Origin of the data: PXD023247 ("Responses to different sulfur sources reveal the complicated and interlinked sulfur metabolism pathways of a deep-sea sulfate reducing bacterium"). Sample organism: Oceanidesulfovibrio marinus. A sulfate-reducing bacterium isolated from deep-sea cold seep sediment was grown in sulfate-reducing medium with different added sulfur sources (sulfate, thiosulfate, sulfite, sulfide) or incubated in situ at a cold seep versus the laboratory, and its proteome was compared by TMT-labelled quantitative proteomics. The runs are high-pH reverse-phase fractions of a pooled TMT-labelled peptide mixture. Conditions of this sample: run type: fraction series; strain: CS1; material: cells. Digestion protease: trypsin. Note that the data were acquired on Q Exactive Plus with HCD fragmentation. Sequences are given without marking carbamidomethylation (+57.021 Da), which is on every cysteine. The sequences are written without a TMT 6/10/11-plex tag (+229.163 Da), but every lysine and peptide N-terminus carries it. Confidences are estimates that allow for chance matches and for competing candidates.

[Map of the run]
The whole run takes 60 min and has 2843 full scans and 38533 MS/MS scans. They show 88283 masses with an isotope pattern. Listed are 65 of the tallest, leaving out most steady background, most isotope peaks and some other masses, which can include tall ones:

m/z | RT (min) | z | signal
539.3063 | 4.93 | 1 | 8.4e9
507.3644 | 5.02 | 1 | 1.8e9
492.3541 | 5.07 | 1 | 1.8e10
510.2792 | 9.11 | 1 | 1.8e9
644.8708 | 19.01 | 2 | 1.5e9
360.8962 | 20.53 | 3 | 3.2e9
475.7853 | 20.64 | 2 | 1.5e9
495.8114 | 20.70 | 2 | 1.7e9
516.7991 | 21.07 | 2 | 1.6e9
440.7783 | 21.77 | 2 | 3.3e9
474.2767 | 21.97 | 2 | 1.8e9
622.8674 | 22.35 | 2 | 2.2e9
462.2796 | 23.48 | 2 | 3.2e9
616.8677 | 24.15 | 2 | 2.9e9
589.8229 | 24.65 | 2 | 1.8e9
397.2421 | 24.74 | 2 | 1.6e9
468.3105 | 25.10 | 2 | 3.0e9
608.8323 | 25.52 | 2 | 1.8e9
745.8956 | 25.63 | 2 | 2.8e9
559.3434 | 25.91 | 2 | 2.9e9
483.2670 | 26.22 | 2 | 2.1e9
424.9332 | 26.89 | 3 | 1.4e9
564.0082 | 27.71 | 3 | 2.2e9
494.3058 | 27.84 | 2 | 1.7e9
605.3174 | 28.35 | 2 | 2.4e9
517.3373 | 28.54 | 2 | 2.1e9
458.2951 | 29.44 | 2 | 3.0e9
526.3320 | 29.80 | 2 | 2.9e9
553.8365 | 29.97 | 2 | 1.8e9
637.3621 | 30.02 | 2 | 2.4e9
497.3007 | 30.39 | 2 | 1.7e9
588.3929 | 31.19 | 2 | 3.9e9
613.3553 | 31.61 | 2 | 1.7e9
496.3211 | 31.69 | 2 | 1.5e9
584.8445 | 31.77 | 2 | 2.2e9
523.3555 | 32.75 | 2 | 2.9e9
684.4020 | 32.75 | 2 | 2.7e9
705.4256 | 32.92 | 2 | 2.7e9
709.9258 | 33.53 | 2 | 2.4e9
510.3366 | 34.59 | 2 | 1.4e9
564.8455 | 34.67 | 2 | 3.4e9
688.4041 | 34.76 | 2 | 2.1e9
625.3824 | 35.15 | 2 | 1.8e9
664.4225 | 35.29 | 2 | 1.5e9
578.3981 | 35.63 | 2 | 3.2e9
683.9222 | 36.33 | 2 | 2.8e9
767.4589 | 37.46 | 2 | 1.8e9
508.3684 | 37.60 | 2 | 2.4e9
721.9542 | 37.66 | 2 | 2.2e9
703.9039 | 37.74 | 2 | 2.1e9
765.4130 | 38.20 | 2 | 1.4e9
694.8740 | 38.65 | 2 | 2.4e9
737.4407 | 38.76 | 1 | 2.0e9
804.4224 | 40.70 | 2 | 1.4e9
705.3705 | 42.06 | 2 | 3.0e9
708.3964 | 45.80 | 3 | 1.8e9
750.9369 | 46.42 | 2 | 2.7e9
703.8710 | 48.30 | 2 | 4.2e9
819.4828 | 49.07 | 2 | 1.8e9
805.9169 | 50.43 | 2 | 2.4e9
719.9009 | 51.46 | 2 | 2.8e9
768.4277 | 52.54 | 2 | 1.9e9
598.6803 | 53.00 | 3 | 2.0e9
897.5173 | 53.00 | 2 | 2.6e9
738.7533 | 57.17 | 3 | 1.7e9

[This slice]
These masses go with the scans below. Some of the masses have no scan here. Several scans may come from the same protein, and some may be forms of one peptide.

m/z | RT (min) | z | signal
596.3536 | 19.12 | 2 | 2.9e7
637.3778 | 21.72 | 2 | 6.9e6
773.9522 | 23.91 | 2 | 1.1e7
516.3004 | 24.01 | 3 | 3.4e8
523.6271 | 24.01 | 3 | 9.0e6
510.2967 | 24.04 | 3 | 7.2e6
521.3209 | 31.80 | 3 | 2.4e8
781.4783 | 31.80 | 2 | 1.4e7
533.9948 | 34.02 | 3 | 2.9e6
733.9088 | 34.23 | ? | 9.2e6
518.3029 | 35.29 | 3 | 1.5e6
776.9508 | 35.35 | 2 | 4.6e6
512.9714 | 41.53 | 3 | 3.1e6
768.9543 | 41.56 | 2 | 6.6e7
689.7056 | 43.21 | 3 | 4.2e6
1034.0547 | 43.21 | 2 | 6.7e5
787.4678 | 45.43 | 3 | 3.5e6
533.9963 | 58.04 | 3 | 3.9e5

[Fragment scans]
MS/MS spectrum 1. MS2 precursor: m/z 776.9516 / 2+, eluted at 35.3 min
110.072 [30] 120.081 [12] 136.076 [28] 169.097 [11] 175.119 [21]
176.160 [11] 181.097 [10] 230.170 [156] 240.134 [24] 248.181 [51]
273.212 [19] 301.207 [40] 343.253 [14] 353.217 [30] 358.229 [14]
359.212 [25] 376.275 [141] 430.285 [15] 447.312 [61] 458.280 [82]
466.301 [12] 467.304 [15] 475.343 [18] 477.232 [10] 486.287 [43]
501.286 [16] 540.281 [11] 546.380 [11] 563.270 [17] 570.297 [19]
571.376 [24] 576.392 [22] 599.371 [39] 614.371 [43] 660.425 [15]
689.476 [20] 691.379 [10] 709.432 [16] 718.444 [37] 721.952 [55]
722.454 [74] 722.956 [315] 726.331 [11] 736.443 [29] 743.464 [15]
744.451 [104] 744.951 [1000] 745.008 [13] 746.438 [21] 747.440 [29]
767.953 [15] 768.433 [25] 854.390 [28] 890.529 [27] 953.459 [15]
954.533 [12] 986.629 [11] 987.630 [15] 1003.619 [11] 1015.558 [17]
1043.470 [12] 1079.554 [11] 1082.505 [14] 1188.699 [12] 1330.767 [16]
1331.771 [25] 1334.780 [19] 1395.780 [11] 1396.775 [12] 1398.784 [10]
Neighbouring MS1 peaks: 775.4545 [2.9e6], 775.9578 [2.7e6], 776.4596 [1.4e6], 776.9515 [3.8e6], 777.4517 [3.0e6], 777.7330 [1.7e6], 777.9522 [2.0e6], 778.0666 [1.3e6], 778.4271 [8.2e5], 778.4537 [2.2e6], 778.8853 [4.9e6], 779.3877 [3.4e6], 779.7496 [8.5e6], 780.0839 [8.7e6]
Fragment annotation: {"y1+": 376.275, "y2+": 447.312, "y3+": 546.380, "y4+": 660.425, "y6+": 954.533, "b1+": 301.207, "b2+": 358.229, "b3+": 486.287, "b4+": 599.371, "b5+": 746.438, "y2-NH3+": 430.285, "y5-CH4SO+": 743.464, "y6-CH4SO+": 890.529, "y7-CH4SO+": 1003.619, "y9-CH4SO+": 1188.699, "a1+": 273.212, "a4+": 571.376, "a5+": 718.444, "prec-CH4SO++": 744.951, "prec-NH3++": 768.433, "imm F": 120.081, "whole tag": 230.170}
Matches: {"AGQIFM(+15.99)NVAK": "confident, 99%"}
Source protein: C4-dicarboxylate ABC transporter substrate-binding protein (DQK91_02430, A0A6P1ZLW4)

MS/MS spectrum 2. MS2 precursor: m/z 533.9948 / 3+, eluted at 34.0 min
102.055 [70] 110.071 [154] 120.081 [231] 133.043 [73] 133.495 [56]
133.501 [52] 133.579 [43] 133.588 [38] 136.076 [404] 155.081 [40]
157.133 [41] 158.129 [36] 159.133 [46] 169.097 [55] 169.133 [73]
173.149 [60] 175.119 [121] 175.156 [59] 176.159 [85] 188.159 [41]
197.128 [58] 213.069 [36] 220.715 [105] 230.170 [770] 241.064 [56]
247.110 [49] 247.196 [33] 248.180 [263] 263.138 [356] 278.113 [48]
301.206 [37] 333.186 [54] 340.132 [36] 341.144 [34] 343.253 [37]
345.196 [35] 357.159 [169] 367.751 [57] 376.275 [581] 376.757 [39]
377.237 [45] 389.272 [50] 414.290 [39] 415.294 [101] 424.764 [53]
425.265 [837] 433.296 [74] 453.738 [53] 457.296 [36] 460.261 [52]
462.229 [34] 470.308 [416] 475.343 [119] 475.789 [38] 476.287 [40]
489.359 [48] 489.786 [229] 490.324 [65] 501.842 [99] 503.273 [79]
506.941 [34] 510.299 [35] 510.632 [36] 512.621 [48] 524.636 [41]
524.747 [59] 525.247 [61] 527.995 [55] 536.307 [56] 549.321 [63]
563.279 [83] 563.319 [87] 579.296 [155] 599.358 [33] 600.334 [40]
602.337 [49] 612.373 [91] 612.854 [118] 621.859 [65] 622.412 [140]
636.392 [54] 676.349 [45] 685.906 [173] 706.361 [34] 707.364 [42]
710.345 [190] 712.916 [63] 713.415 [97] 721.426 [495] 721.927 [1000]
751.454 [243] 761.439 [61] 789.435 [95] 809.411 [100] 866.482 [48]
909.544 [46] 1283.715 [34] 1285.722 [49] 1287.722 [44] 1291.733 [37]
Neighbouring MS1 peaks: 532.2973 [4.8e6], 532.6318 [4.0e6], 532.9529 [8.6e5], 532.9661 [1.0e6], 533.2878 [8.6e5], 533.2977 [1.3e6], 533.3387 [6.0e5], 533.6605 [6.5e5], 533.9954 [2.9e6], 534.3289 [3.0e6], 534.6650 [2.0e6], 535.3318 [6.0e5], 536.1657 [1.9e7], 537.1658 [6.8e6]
Fragment annotation: {"y1+": 376.275, "y2+": 475.343, "y3+": 622.412, "y4+": 751.454, "y5+": 866.482, "y6++": 612.373, "b1+": 377.237, "b2++": 367.751, "b3++": 425.265, "b4++": 489.786, "b5++": 563.319, "b6++": 612.854, "prec-H2O+++": 527.995, "internal-KDE": 602.337, "imm E": 102.055, "imm F": 120.081, "whole tag": 230.170}
Matches: {"FKDEFVK": "confident, 99%"}
Source protein: C4-dicarboxylate ABC transporter substrate-binding protein (DQK91_02430, A0A6P1ZLW4)

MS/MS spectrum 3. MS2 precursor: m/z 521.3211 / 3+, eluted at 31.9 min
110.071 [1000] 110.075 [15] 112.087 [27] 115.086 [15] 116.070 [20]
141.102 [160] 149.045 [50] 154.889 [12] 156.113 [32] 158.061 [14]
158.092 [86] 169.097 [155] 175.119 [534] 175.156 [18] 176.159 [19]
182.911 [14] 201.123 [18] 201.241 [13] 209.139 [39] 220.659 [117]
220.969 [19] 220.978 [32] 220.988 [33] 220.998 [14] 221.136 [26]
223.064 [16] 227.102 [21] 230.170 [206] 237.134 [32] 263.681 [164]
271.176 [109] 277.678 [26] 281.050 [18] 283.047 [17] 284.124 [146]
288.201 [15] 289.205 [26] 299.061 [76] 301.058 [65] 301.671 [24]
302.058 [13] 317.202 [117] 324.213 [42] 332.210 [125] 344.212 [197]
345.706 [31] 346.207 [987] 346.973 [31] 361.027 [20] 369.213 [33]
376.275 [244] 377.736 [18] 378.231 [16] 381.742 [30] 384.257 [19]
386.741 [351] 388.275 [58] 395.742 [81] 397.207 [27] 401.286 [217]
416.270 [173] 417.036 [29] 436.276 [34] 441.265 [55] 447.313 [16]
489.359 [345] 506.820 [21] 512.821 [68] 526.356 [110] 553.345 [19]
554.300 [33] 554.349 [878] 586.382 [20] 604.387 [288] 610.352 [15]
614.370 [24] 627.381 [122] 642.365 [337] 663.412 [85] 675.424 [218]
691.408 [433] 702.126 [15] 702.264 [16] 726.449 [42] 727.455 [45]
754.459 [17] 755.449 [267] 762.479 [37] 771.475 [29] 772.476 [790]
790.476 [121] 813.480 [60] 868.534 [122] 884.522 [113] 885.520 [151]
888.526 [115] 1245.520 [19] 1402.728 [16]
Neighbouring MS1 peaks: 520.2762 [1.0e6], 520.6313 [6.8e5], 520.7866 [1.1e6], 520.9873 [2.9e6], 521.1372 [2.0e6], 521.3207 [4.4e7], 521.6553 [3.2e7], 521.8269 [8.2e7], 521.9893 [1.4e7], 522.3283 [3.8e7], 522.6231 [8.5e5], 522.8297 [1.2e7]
Fragment annotation: {"y1+": 376.275, "y2+": 489.359, "y3+": 604.387, "y4+": 675.424, "y5+": 772.476, "y5++": 386.741, "y6++": 436.276, "b1+": 344.212, "b2+": 441.265, "b3+": 554.349, "b4+": 691.408, "b4++": 346.207, "b5+": 790.476, "b5++": 395.742, "y5-H2O+": 754.459, "y5-NH3+": 755.449, "y5-H2O++": 377.736, "y5-NH3++": 378.231, "a3+": 526.356, "a4+": 663.412, "a5+": 762.479, "internal-PA-CO": 141.102, "internal-PA": 169.097, "internal-HV-CO": 209.139, "internal-HV": 237.134, "internal-PAD": 284.124, "internal-PADL": 397.207, "imm H": 110.071, "whole tag": 230.170}
Matches: {"NPIHVPADLK": "confident, 99%"}
Source protein: C4-dicarboxylate ABC transporter substrate-binding protein (DQK91_02430, A0A6P1ZLW4)

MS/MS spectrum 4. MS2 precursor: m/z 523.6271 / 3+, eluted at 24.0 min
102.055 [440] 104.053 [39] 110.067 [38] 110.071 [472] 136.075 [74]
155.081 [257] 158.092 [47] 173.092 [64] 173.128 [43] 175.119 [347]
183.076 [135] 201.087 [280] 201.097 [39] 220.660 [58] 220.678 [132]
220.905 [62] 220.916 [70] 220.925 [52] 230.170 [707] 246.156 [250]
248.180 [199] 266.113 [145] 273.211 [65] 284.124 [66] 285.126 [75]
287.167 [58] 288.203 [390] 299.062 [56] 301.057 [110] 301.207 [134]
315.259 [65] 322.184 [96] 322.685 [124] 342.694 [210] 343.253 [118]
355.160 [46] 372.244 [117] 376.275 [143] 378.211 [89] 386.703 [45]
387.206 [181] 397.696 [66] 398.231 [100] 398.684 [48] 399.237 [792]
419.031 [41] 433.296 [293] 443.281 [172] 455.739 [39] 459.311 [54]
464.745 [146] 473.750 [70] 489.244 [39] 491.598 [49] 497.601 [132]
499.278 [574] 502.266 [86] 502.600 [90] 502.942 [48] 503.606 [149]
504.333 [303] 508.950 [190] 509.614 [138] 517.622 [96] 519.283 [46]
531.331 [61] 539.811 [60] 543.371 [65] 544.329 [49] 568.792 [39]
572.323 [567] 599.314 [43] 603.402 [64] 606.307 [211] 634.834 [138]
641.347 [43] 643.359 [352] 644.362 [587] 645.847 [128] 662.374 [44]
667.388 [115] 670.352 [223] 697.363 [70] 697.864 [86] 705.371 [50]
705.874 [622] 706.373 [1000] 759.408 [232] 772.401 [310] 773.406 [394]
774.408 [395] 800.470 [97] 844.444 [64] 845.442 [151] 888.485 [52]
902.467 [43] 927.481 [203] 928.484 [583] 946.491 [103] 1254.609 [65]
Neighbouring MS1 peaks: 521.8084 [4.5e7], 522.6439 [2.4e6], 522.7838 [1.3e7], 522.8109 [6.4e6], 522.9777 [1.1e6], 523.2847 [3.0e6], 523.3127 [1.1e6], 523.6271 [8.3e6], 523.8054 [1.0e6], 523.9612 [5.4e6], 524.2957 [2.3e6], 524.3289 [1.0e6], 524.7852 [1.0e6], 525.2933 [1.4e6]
Fragment annotation: nothing assigned
Matches: unidentified

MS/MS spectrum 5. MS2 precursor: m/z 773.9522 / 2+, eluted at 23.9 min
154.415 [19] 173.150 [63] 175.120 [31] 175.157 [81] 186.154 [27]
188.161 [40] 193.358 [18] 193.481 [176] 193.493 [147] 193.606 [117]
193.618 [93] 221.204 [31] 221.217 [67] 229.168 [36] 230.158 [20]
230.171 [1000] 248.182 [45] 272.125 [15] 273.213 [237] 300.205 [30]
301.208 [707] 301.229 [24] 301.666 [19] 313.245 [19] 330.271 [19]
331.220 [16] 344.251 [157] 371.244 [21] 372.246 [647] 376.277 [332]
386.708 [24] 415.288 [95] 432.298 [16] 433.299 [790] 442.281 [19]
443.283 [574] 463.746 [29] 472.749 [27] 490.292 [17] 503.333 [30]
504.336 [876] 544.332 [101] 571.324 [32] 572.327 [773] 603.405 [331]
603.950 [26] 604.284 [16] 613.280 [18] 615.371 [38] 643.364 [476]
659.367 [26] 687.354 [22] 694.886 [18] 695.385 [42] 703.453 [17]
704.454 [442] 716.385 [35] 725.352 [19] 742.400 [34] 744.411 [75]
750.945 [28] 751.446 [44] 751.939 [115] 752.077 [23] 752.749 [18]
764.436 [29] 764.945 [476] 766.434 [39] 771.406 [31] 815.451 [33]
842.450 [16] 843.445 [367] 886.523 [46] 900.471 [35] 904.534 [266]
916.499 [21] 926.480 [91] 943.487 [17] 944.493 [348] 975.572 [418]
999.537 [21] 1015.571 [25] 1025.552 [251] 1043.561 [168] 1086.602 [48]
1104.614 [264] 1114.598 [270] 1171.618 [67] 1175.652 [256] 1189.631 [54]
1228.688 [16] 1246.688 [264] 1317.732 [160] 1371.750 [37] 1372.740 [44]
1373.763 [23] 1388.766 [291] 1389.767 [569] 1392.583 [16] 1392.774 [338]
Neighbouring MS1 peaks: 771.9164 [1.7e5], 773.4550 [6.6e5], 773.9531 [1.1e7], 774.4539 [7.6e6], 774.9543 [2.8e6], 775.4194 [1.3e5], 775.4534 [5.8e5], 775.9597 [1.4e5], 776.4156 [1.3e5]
Fragment annotation: {"y1+": 376.277, "y2+": 433.299, "y3+": 504.336, "y4+": 603.405, "y5+": 704.454, "y7+": 904.534, "y8+": 975.572, "y9+": 1104.614, "y10+": 1175.652, "y11+": 1246.688, "b1+": 301.208, "b2+": 372.246, "b3+": 443.283, "b4+": 572.327, "b5+": 643.364, "b7+": 843.445, "b8+": 944.493, "b9+": 1043.561, "b10+": 1114.598, "b11+": 1171.618, "y7-H2O+": 886.523, "y9-H2O+": 1086.602, "y11-H2O+": 1228.688, "b8-H2O+": 926.480, "b9-H2O+": 1025.552, "a1+": 273.213, "a2+": 344.251, "a3+": 415.288, "a4+": 544.332, "a5+": 615.371, "a7+": 815.451, "a8+": 916.499, "a9+": 1015.571, "prec-H2O++": 764.945, "internal-AAE": 272.125, "whole tag": 230.171}
Matches: {"AAAEAEATVAGK": "probable, 90%"}
Source protein: C4-dicarboxylate ABC transporter substrate-binding protein (DQK91_02430, A0A6P1ZLW4)

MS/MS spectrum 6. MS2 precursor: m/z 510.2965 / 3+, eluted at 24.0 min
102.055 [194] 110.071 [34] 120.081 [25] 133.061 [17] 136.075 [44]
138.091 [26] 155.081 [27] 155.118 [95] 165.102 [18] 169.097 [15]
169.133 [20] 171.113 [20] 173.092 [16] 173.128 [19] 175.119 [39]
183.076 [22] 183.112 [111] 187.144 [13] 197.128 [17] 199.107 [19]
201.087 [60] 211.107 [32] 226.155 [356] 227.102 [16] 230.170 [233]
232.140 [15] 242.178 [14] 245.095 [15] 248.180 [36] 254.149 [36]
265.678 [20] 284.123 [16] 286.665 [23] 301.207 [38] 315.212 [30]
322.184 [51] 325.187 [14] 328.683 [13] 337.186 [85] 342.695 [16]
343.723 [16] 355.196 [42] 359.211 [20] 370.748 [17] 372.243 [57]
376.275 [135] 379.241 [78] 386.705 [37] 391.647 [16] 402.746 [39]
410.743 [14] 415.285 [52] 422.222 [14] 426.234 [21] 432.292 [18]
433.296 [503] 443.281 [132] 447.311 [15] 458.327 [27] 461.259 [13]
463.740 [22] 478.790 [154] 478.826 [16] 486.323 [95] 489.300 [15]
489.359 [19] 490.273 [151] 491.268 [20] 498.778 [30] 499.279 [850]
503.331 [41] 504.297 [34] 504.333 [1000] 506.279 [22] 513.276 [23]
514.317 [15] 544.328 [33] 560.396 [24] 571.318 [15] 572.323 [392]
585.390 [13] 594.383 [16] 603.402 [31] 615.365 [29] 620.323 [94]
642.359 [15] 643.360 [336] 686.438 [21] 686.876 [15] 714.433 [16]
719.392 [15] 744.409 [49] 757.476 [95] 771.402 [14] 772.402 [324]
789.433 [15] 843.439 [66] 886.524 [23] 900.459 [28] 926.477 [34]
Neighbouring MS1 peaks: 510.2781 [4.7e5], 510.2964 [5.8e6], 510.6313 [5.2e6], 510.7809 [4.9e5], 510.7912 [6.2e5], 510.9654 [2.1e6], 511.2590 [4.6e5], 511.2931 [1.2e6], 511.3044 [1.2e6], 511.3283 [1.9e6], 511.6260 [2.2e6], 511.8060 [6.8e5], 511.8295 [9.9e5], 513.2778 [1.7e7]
Against scan 5, the neutral mass is about 18.02 Da lighter. The peaks in common include scan 5's b3+, b4+, b5+, b7+, y1+, y2+, y3+ and y4+. Shifted by that mass: that scan's b8+ to 926.477, y5+ to 686.438, y7+ to 886.524.
Fragment annotation: {"y1+": 376.275, "y2+": 433.296, "y3+": 504.333, "y4+": 603.402, "y5+": 686.438, "y5++": 343.723, "y6+": 757.476, "y6++": 379.241, "y7+": 886.524, "b1+": 301.207, "b2+": 372.243, "b3+": 443.281, "b4+": 572.323, "b5+": 643.360, "b6+": 772.402, "b7+": 843.439, "b8+": 926.477, "y3-H2O+": 486.323, "y4-H2O+": 585.390, "a3+": 415.285, "a4+": 544.328, "a5+": 615.365, "a6+": 744.409, "internal-AT(-18.01)": 155.081, "internal-T(-18.01)V-CO": 155.118, "internal-T(-18.01)V-H2O": 165.102, "internal-VA": 171.113, "internal-AE-CO": 173.092, "internal-AE-H2O": 183.076, "internal-T(-18.01)V": 183.112, "internal-AE": 201.087, "internal-AT(-18.01)V": 254.149, "internal-EAT(-18.01)": 284.123, "internal-AT(-18.01)VA": 325.187, "imm E": 102.055, "whole tag": 230.170}
Matches: {"AAAEAEAT(-18.01)VAGK": "probable, 90%"}
Source protein: C4-dicarboxylate ABC transporter substrate-binding protein (DQK91_02430, A0A6P1ZLW4)

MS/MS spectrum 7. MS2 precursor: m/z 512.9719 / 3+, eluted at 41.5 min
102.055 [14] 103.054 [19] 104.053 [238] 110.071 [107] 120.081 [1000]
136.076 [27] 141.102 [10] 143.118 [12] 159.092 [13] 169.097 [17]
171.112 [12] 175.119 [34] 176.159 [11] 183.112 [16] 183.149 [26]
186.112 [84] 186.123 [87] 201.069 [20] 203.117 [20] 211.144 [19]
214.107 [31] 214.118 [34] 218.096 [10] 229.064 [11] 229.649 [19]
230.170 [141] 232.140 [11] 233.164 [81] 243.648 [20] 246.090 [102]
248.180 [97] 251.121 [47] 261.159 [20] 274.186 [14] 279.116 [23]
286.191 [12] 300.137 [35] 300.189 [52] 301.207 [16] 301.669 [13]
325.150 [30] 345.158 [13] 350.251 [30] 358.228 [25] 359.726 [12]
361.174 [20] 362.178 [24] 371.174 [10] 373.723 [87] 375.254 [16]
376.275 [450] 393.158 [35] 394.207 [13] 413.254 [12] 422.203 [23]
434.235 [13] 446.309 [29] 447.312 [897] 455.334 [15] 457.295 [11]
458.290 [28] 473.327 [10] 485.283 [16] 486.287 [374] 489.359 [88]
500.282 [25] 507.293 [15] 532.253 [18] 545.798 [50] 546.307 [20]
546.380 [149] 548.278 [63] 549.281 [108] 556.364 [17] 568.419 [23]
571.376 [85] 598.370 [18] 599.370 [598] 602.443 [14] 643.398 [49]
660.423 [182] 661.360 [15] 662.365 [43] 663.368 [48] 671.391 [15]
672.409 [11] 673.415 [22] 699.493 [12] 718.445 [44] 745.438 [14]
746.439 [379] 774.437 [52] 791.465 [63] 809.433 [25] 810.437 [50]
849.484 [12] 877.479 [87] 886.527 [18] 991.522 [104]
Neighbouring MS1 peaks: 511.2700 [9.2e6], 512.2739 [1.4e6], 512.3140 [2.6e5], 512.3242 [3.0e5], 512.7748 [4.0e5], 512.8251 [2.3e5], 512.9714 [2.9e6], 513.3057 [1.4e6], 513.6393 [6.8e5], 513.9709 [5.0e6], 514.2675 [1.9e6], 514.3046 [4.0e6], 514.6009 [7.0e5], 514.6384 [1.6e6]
Against scan 1, the neutral mass is about 15.99 Da lighter. The peaks in common include that scan's b2+, b3+, b4+, b5+, y1+, y2+, y3+ and y4+.
Fragment annotation: {"y1+": 376.275, "y2+": 447.312, "y3+": 546.380, "y4+": 660.423, "y5+": 791.465, "b1+": 301.207, "b2+": 358.228, "b3+": 486.287, "b4+": 599.370, "b5+": 746.439, "b6+": 877.479, "b7+": 991.522, "y4-NH3+": 643.398, "y5-NH3+": 774.437, "a3+": 458.290, "a4+": 571.376, "a5+": 718.445, "a6+": 849.484, "prec-NH3+++": 507.293, "internal-VA-CO": 143.118, "internal-VA": 171.112, "internal-NV-CO": 186.123, "internal-NV": 214.118, "internal-MN-CO": 218.096, "internal-IF-CO": 233.164, "internal-MN": 246.090, "internal-FM-CO": 251.121, "internal-IF": 261.159, "internal-FM": 279.116, "internal-MNV": 345.158, "internal-FMN": 393.158, "imm M": 104.053, "imm F": 120.081, "whole tag": 230.170}
Matches: {"AGQIFMNVAK": "confident, 99%"}
Source protein: C4-dicarboxylate ABC transporter substrate-binding protein (DQK91_02430, A0A6P1ZLW4)

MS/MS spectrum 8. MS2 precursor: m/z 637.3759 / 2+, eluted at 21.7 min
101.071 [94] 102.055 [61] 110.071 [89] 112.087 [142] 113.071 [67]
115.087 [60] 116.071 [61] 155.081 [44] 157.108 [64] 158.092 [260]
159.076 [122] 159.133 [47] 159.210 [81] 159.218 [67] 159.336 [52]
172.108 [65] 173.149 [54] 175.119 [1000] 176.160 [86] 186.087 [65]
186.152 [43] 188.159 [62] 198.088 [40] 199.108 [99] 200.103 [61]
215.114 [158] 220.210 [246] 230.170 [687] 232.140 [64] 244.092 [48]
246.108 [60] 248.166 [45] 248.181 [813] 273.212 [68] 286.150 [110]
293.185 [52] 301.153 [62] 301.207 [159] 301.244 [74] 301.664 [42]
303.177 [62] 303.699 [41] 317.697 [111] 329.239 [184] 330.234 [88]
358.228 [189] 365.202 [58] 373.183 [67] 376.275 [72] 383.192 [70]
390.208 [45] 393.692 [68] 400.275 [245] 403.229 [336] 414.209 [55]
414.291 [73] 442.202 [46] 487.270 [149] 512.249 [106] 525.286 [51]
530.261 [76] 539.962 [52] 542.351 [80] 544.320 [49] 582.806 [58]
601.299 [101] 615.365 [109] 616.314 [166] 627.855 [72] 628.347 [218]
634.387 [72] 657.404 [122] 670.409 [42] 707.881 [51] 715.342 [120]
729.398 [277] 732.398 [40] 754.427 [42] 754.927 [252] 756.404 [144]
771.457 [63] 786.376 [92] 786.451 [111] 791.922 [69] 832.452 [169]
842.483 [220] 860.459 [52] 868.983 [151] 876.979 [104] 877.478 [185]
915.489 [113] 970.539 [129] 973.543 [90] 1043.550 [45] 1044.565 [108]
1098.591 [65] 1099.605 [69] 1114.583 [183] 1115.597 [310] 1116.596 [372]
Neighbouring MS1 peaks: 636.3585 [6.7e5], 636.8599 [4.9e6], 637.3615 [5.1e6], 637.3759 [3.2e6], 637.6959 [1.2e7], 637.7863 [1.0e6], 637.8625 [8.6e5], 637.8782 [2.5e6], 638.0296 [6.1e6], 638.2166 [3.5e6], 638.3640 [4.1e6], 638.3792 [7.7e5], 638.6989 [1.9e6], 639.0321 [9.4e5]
Fragment annotation: {"y1+": 175.119, "y2+": 232.140, "y4+": 390.208, "y7+": 732.398, "y8+": 860.459, "y9+": 973.543, "y9++": 487.270, "b1+": 301.207, "b2+": 414.291, "b3+": 542.351, "b4+": 670.409, "b5+": 771.457, "y1-H2O+": 157.108, "y1-NH3+": 158.092, "y2-NH3+": 215.114, "y4-NH3+": 373.183, "b5-NH3+": 754.427, "a1+": 273.212, "imm Q": 101.071, "imm R-NH3": 112.087, "whole tag": 230.170}
Matches: {"ALQQTLGTGR": "confident, 99%"}
Source protein: DNA primase (dnaG, A0A6P1ZJV9)
Probable second peptide in the scan: QEELLQAGR, 2+, precursor 636.86. Ions: y3+ 303.177, y5+ 544.320, b3+ 616.314, y6+ 657.404, b4+ 729.398, y7+ 786.451, b5+ 842.483, y8+ 915.489, b6+ 970.539, b8+ 1098.591

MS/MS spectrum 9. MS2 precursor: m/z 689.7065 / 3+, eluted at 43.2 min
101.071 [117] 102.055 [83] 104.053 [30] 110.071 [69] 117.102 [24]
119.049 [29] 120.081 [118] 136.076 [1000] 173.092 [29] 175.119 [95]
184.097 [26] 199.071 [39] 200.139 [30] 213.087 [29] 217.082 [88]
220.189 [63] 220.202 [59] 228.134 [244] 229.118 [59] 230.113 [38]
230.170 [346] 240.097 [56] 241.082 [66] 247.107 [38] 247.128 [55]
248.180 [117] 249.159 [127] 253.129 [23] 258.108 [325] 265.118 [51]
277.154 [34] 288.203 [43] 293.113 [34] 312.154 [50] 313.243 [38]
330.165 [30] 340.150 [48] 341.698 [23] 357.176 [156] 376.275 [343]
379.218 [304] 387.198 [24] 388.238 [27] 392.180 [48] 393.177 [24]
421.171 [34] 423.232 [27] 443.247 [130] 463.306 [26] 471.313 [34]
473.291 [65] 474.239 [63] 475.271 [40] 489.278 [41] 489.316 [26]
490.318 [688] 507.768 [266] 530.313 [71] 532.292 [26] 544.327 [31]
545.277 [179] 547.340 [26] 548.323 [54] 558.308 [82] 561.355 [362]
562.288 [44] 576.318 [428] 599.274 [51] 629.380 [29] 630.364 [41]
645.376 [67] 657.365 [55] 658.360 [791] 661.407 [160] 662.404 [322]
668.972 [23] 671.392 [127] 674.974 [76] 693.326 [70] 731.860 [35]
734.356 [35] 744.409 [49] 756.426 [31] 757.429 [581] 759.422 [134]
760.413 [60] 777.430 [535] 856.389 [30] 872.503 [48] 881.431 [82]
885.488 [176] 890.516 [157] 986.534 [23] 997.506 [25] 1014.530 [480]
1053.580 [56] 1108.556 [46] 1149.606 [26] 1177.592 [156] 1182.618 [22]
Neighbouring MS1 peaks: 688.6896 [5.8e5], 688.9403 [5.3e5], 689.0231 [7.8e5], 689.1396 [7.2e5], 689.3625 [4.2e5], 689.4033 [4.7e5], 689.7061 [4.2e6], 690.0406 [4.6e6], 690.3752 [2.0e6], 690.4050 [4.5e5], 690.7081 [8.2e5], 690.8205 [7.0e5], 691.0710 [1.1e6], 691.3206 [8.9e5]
Fragment annotation: {"y1+": 376.275, "y2+": 490.318, "y3+": 561.355, "y4+": 662.404, "y5+": 777.430, "y6+": 890.516, "y7+": 1053.580, "y8+": 1182.618, "b2+": 474.239, "b3+": 545.277, "b4+": 658.360, "b5+": 757.429, "b6+": 885.488, "b7+": 1014.530, "b8+": 1177.592, "y2-NH3+": 473.291, "y3-NH3+": 544.327, "y4-NH3+": 645.376, "y5-H2O+": 759.422, "y6-H2O+": 872.503, "b7-NH3+": 997.506, "a4+": 630.364, "a7+": 986.534, "internal-TA": 173.092, "internal-DT-H2O": 199.071, "internal-VQ-CO": 200.139, "internal-DT": 217.082, "internal-VQ": 228.134, "internal-ID": 229.118, "internal-QE-CO": 230.113, "internal-QE-H2O": 240.097, "internal-YI-CO": 249.159, "internal-QE": 258.108, "internal-EY-CO": 265.118, "internal-YI": 277.154, "internal-EY": 293.113, "internal-IDT-H2O": 312.154, "internal-IDT": 330.165, "internal-VQE": 357.176, "internal-YID": 392.180, "internal-QEY": 421.171, "imm Q": 101.071, "imm E": 102.055, "imm Y": 136.076, "whole tag": 230.170}
Matches: {"EDAIVQEYIDTANK": "confident, 99%"}
Source protein: C4-dicarboxylate ABC transporter substrate-binding protein (DQK91_02430, A0A6P1ZLW4)

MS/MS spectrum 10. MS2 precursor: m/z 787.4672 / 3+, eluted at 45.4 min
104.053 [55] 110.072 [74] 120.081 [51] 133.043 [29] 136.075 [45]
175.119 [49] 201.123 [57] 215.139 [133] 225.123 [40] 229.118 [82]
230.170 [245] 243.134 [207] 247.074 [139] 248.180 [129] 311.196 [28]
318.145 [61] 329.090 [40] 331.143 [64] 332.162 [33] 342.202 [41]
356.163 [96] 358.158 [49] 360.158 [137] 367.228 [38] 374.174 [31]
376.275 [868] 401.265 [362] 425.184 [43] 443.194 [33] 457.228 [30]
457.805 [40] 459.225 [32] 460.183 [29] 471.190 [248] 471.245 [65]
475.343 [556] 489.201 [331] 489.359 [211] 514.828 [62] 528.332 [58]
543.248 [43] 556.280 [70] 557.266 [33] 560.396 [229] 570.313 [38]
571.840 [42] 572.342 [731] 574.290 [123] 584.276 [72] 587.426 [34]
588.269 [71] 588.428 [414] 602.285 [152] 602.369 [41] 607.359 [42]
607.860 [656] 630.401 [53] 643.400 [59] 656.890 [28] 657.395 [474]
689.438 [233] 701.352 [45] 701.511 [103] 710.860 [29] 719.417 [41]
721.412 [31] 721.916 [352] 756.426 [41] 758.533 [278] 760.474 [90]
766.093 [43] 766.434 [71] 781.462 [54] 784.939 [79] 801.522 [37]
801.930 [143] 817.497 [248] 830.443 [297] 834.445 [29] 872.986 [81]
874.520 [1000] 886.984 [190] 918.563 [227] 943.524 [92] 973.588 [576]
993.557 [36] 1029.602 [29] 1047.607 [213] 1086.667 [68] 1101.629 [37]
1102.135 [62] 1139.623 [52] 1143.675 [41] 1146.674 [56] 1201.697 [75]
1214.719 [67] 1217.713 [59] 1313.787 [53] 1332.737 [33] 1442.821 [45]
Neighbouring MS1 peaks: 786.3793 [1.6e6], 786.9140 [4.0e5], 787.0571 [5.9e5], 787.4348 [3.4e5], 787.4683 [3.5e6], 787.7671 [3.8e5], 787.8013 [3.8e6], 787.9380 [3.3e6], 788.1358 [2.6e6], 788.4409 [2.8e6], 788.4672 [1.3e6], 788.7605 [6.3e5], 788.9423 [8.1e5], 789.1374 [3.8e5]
Fragment annotation: {"y1+": 376.275, "y2+": 475.343, "y3+": 588.428, "y4+": 701.511, "y5+": 758.533, "y6+": 918.563, "y7+": 1047.607, "y8+": 1146.674, "y9+": 1217.713, "y10+": 1332.737, "b1+": 587.426, "b3+": 801.522, "b3++": 401.265, "b4++": 457.805, "b5++": 514.828, "b6+": 1143.675, "b6++": 572.342, "b7+": 1214.719, "b7++": 607.860, "b8+": 1313.787, "b8++": 657.395, "b9+": 1442.821, "b9++": 721.916, "b10++": 801.930, "b11++": 830.443, "b12++": 886.984, "b13++": 943.524, "y7-H2O+": 1029.602, "prec-H2O+++": 781.462, "internal-DI-CO": 201.123, "internal-DI": 229.118, "internal-CGL": 331.143, "internal-AVEC": 460.183, "imm C(cam)": 133.043, "whole tag": 230.170}
Matches: {"KVDINDAVECGLLVK": "confident, 99%"}
Source protein: DNA primase (dnaG, A0A6P1ZJV9)

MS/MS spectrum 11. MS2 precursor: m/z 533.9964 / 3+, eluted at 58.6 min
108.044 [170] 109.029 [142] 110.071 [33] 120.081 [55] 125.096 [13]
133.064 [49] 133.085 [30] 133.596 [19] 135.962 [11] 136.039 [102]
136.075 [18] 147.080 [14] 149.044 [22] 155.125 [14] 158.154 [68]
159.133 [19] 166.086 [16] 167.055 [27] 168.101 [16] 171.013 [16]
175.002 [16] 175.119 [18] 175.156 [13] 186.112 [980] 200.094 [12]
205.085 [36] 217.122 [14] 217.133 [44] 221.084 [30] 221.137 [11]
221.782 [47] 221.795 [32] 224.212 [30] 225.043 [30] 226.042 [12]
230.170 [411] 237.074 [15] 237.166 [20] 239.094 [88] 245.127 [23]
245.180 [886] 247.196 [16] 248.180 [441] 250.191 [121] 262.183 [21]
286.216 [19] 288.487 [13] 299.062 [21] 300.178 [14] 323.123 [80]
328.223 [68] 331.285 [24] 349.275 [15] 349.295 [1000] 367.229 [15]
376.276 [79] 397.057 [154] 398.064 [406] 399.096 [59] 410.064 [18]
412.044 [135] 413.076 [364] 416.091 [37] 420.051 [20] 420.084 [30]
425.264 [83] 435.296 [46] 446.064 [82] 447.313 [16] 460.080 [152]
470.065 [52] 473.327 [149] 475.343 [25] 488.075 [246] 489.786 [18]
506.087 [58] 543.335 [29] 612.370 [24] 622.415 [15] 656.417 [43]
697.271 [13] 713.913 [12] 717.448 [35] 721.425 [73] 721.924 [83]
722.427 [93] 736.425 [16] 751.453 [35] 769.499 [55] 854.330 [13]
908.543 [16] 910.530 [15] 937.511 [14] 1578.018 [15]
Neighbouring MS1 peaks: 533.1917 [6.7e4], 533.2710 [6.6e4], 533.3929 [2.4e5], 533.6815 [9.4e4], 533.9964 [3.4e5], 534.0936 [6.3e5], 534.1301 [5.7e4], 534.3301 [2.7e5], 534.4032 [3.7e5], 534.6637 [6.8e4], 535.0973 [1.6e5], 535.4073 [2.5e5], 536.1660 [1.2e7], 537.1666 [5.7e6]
The same precursor as scan 2, but 25 min later. The peaks in common include scan 2's b3++, b4++, y1+, y2+, y3+, y4+ and y6++.
Fragment annotation: {"y1+": 376.276, "y2+": 475.343, "y3+": 622.415, "y4+": 751.453, "y6++": 612.370, "b3++": 425.264, "b4++": 489.786, "y4-H2O++": 367.229, "imm F": 120.081, "whole tag": 230.170}
Matches: {"FKDEFVK": "probable, 90%"}
Source protein: C4-dicarboxylate ABC transporter substrate-binding protein (DQK91_02430, A0A6P1ZLW4)

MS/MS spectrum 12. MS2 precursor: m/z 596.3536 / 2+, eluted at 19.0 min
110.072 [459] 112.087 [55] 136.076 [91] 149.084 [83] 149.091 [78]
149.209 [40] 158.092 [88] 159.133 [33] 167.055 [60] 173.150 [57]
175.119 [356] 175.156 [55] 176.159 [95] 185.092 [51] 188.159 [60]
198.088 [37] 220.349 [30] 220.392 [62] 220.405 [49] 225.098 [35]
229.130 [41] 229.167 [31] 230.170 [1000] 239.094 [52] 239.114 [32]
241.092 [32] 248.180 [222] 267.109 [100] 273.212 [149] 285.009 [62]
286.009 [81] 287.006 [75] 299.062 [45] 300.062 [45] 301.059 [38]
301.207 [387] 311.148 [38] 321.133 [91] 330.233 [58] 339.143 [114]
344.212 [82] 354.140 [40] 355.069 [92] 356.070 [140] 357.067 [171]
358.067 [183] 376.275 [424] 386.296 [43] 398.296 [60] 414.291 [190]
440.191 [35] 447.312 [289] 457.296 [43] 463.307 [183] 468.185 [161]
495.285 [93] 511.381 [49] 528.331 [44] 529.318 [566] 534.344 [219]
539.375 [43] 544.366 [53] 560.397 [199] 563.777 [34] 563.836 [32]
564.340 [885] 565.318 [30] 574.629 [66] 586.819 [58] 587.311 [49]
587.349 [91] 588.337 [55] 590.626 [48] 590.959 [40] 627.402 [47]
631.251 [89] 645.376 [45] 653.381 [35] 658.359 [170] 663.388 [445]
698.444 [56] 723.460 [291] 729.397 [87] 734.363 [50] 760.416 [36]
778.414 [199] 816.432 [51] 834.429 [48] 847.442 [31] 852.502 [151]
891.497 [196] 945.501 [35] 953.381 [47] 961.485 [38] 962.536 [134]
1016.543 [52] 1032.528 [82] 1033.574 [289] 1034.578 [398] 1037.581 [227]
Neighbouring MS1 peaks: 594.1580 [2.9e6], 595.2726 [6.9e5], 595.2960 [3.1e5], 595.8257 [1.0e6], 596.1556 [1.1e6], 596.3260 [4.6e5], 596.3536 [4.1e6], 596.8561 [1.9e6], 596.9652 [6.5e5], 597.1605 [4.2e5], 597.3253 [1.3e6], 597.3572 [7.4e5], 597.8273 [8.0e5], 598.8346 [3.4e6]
Fragment annotation: {"y1+": 376.275, "y2+": 463.307, "y3+": 534.344, "y4+": 663.388, "y5+": 778.414, "y6+": 891.497, "b1+": 301.207, "b2+": 414.291, "b3+": 529.318, "b4+": 658.359, "b5+": 729.397, "b6+": 816.432, "y4-H2O+": 645.376, "a1+": 273.212, "a2+": 386.296, "prec-H2O++": 587.349, "whole tag": 230.170}
Matches: {"ALDEASK": "probable, 85%", "AIDEASK": "unlikely, 15%"}
I/L variants: identical fragment masses.
Source protein: C4-dicarboxylate ABC transporter substrate-binding protein (DQK91_02430, A0A6P1ZLW4)

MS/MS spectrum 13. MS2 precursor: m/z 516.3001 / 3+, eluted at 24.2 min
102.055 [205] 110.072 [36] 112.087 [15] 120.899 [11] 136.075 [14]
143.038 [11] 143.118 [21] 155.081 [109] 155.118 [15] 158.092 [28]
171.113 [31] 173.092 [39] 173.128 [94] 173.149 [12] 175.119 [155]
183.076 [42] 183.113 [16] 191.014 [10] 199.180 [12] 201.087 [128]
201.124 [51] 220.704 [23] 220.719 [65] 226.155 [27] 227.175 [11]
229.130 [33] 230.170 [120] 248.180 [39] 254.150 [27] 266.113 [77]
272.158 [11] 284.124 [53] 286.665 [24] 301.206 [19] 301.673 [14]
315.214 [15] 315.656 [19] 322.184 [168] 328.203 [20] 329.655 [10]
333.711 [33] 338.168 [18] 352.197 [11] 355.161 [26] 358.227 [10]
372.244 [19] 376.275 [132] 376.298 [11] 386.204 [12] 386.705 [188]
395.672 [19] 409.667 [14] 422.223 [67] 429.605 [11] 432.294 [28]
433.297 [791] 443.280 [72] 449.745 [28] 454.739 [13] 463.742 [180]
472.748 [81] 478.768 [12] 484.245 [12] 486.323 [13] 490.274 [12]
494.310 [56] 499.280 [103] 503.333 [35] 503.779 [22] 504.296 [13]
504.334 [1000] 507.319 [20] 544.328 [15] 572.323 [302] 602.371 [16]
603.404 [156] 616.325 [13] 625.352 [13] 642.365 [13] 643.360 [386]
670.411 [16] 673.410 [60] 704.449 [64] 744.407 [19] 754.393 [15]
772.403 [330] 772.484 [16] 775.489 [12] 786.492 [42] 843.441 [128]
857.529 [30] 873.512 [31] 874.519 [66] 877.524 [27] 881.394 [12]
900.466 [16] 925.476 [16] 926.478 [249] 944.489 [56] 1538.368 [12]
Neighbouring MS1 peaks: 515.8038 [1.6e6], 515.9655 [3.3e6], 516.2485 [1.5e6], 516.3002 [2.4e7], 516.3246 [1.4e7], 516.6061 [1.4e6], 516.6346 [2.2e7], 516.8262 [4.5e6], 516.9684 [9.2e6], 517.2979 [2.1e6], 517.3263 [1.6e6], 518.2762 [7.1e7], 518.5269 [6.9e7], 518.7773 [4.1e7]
The same neutral mass as scan 5, at another charge and at about the same time. Recurring here: that scan's b5+, b7+, b8+, y1+, y2+, y3+, y4+ and y5+.
Fragment annotation: {"y1+": 376.275, "y2+": 433.297, "y3+": 504.334, "y4+": 603.404, "y5+": 704.449, "y6+": 775.489, "b1+": 301.206, "b2+": 372.244, "b3+": 443.280, "b4+": 572.323, "b5+": 643.360, "b6+": 772.403, "b7+": 843.441, "b8+": 944.489, "y3-H2O+": 486.323, "b5-H2O+": 625.352, "b6-H2O+": 754.393, "b8-H2O+": 926.478, "a4+": 544.328, "a6+": 744.407, "internal-VA-CO": 143.118, "internal-AT-H2O": 155.081, "internal-VA": 171.113, "internal-AT": 173.092, "internal-TV-CO": 173.128, "internal-AE-H2O": 183.076, "internal-TV-H2O": 183.113, "internal-AE": 201.087, "internal-TV": 201.124, "internal-ATV-H2O": 254.150, "internal-ATV": 272.158, "imm E": 102.055, "whole tag": 230.170}
Matches: {"AAAEAEATVAGK": "confident, 99%"}
Source protein: C4-dicarboxylate ABC transporter substrate-binding protein (DQK91_02430, A0A6P1ZLW4)

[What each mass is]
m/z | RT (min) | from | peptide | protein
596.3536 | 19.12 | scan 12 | ALDEASK | C4-dicarboxylate ABC transporter substrate-binding protein (A0A6P1ZLW4)
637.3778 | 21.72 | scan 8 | ALQQTLGTGR | dnaG
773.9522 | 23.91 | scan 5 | AAAEAEATVAGK | C4-dicarboxylate ABC transporter substrate-binding protein (A0A6P1ZLW4)
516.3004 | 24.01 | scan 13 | AAAEAEATVAGK | C4-dicarboxylate ABC transporter substrate-binding protein (A0A6P1ZLW4)
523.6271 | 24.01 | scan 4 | unassigned | -
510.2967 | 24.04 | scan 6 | AAAEAEAT(-18.01)VAGK | C4-dicarboxylate ABC transporter substrate-binding protein (A0A6P1ZLW4)
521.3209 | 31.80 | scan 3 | NPIHVPADLK | C4-dicarboxylate ABC transporter substrate-binding protein (A0A6P1ZLW4)
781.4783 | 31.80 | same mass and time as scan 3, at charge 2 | NPIHVPADLK | C4-dicarboxylate ABC transporter substrate-binding protein (A0A6P1ZLW4)
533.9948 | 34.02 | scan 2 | FKDEFVK | C4-dicarboxylate ABC transporter substrate-binding protein (A0A6P1ZLW4)
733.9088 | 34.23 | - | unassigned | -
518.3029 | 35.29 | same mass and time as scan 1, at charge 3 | AGQIFM(+15.99)NVAK | C4-dicarboxylate ABC transporter substrate-binding protein (A0A6P1ZLW4)
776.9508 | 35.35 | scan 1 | AGQIFM(+15.99)NVAK | C4-dicarboxylate ABC transporter substrate-binding protein (A0A6P1ZLW4)
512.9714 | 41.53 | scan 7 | AGQIFMNVAK | C4-dicarboxylate ABC transporter substrate-binding protein (A0A6P1ZLW4)
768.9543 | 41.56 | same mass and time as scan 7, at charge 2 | AGQIFMNVAK | C4-dicarboxylate ABC transporter substrate-binding protein (A0A6P1ZLW4)
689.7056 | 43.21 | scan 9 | EDAIVQEYIDTANK | C4-dicarboxylate ABC transporter substrate-binding protein (A0A6P1ZLW4)
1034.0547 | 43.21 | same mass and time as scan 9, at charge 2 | EDAIVQEYIDTANK | C4-dicarboxylate ABC transporter substrate-binding protein (A0A6P1ZLW4)
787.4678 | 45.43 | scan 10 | KVDINDAVECGLLVK | dnaG
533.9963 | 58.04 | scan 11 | FKDEFVK | C4-dicarboxylate ABC transporter substrate-binding protein (A0A6P1ZLW4)

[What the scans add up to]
- Scans 1, 2, 3, 5, 6, 7, 9, 11, 12 and 13: 6 peptides of C4-dicarboxylate ABC transporter substrate-binding protein (DQK91_02430, A0A6P1ZLW4). These scans cover residues 45-54, 130-136, 158-167, 258-264 and 330-355 of its 362 residues.
- Scans 8 and 10: 2 peptides of DNA primase (dnaG, A0A6P1ZJV9). These scans cover residues 174-188 and 566-575 of its 579 residues.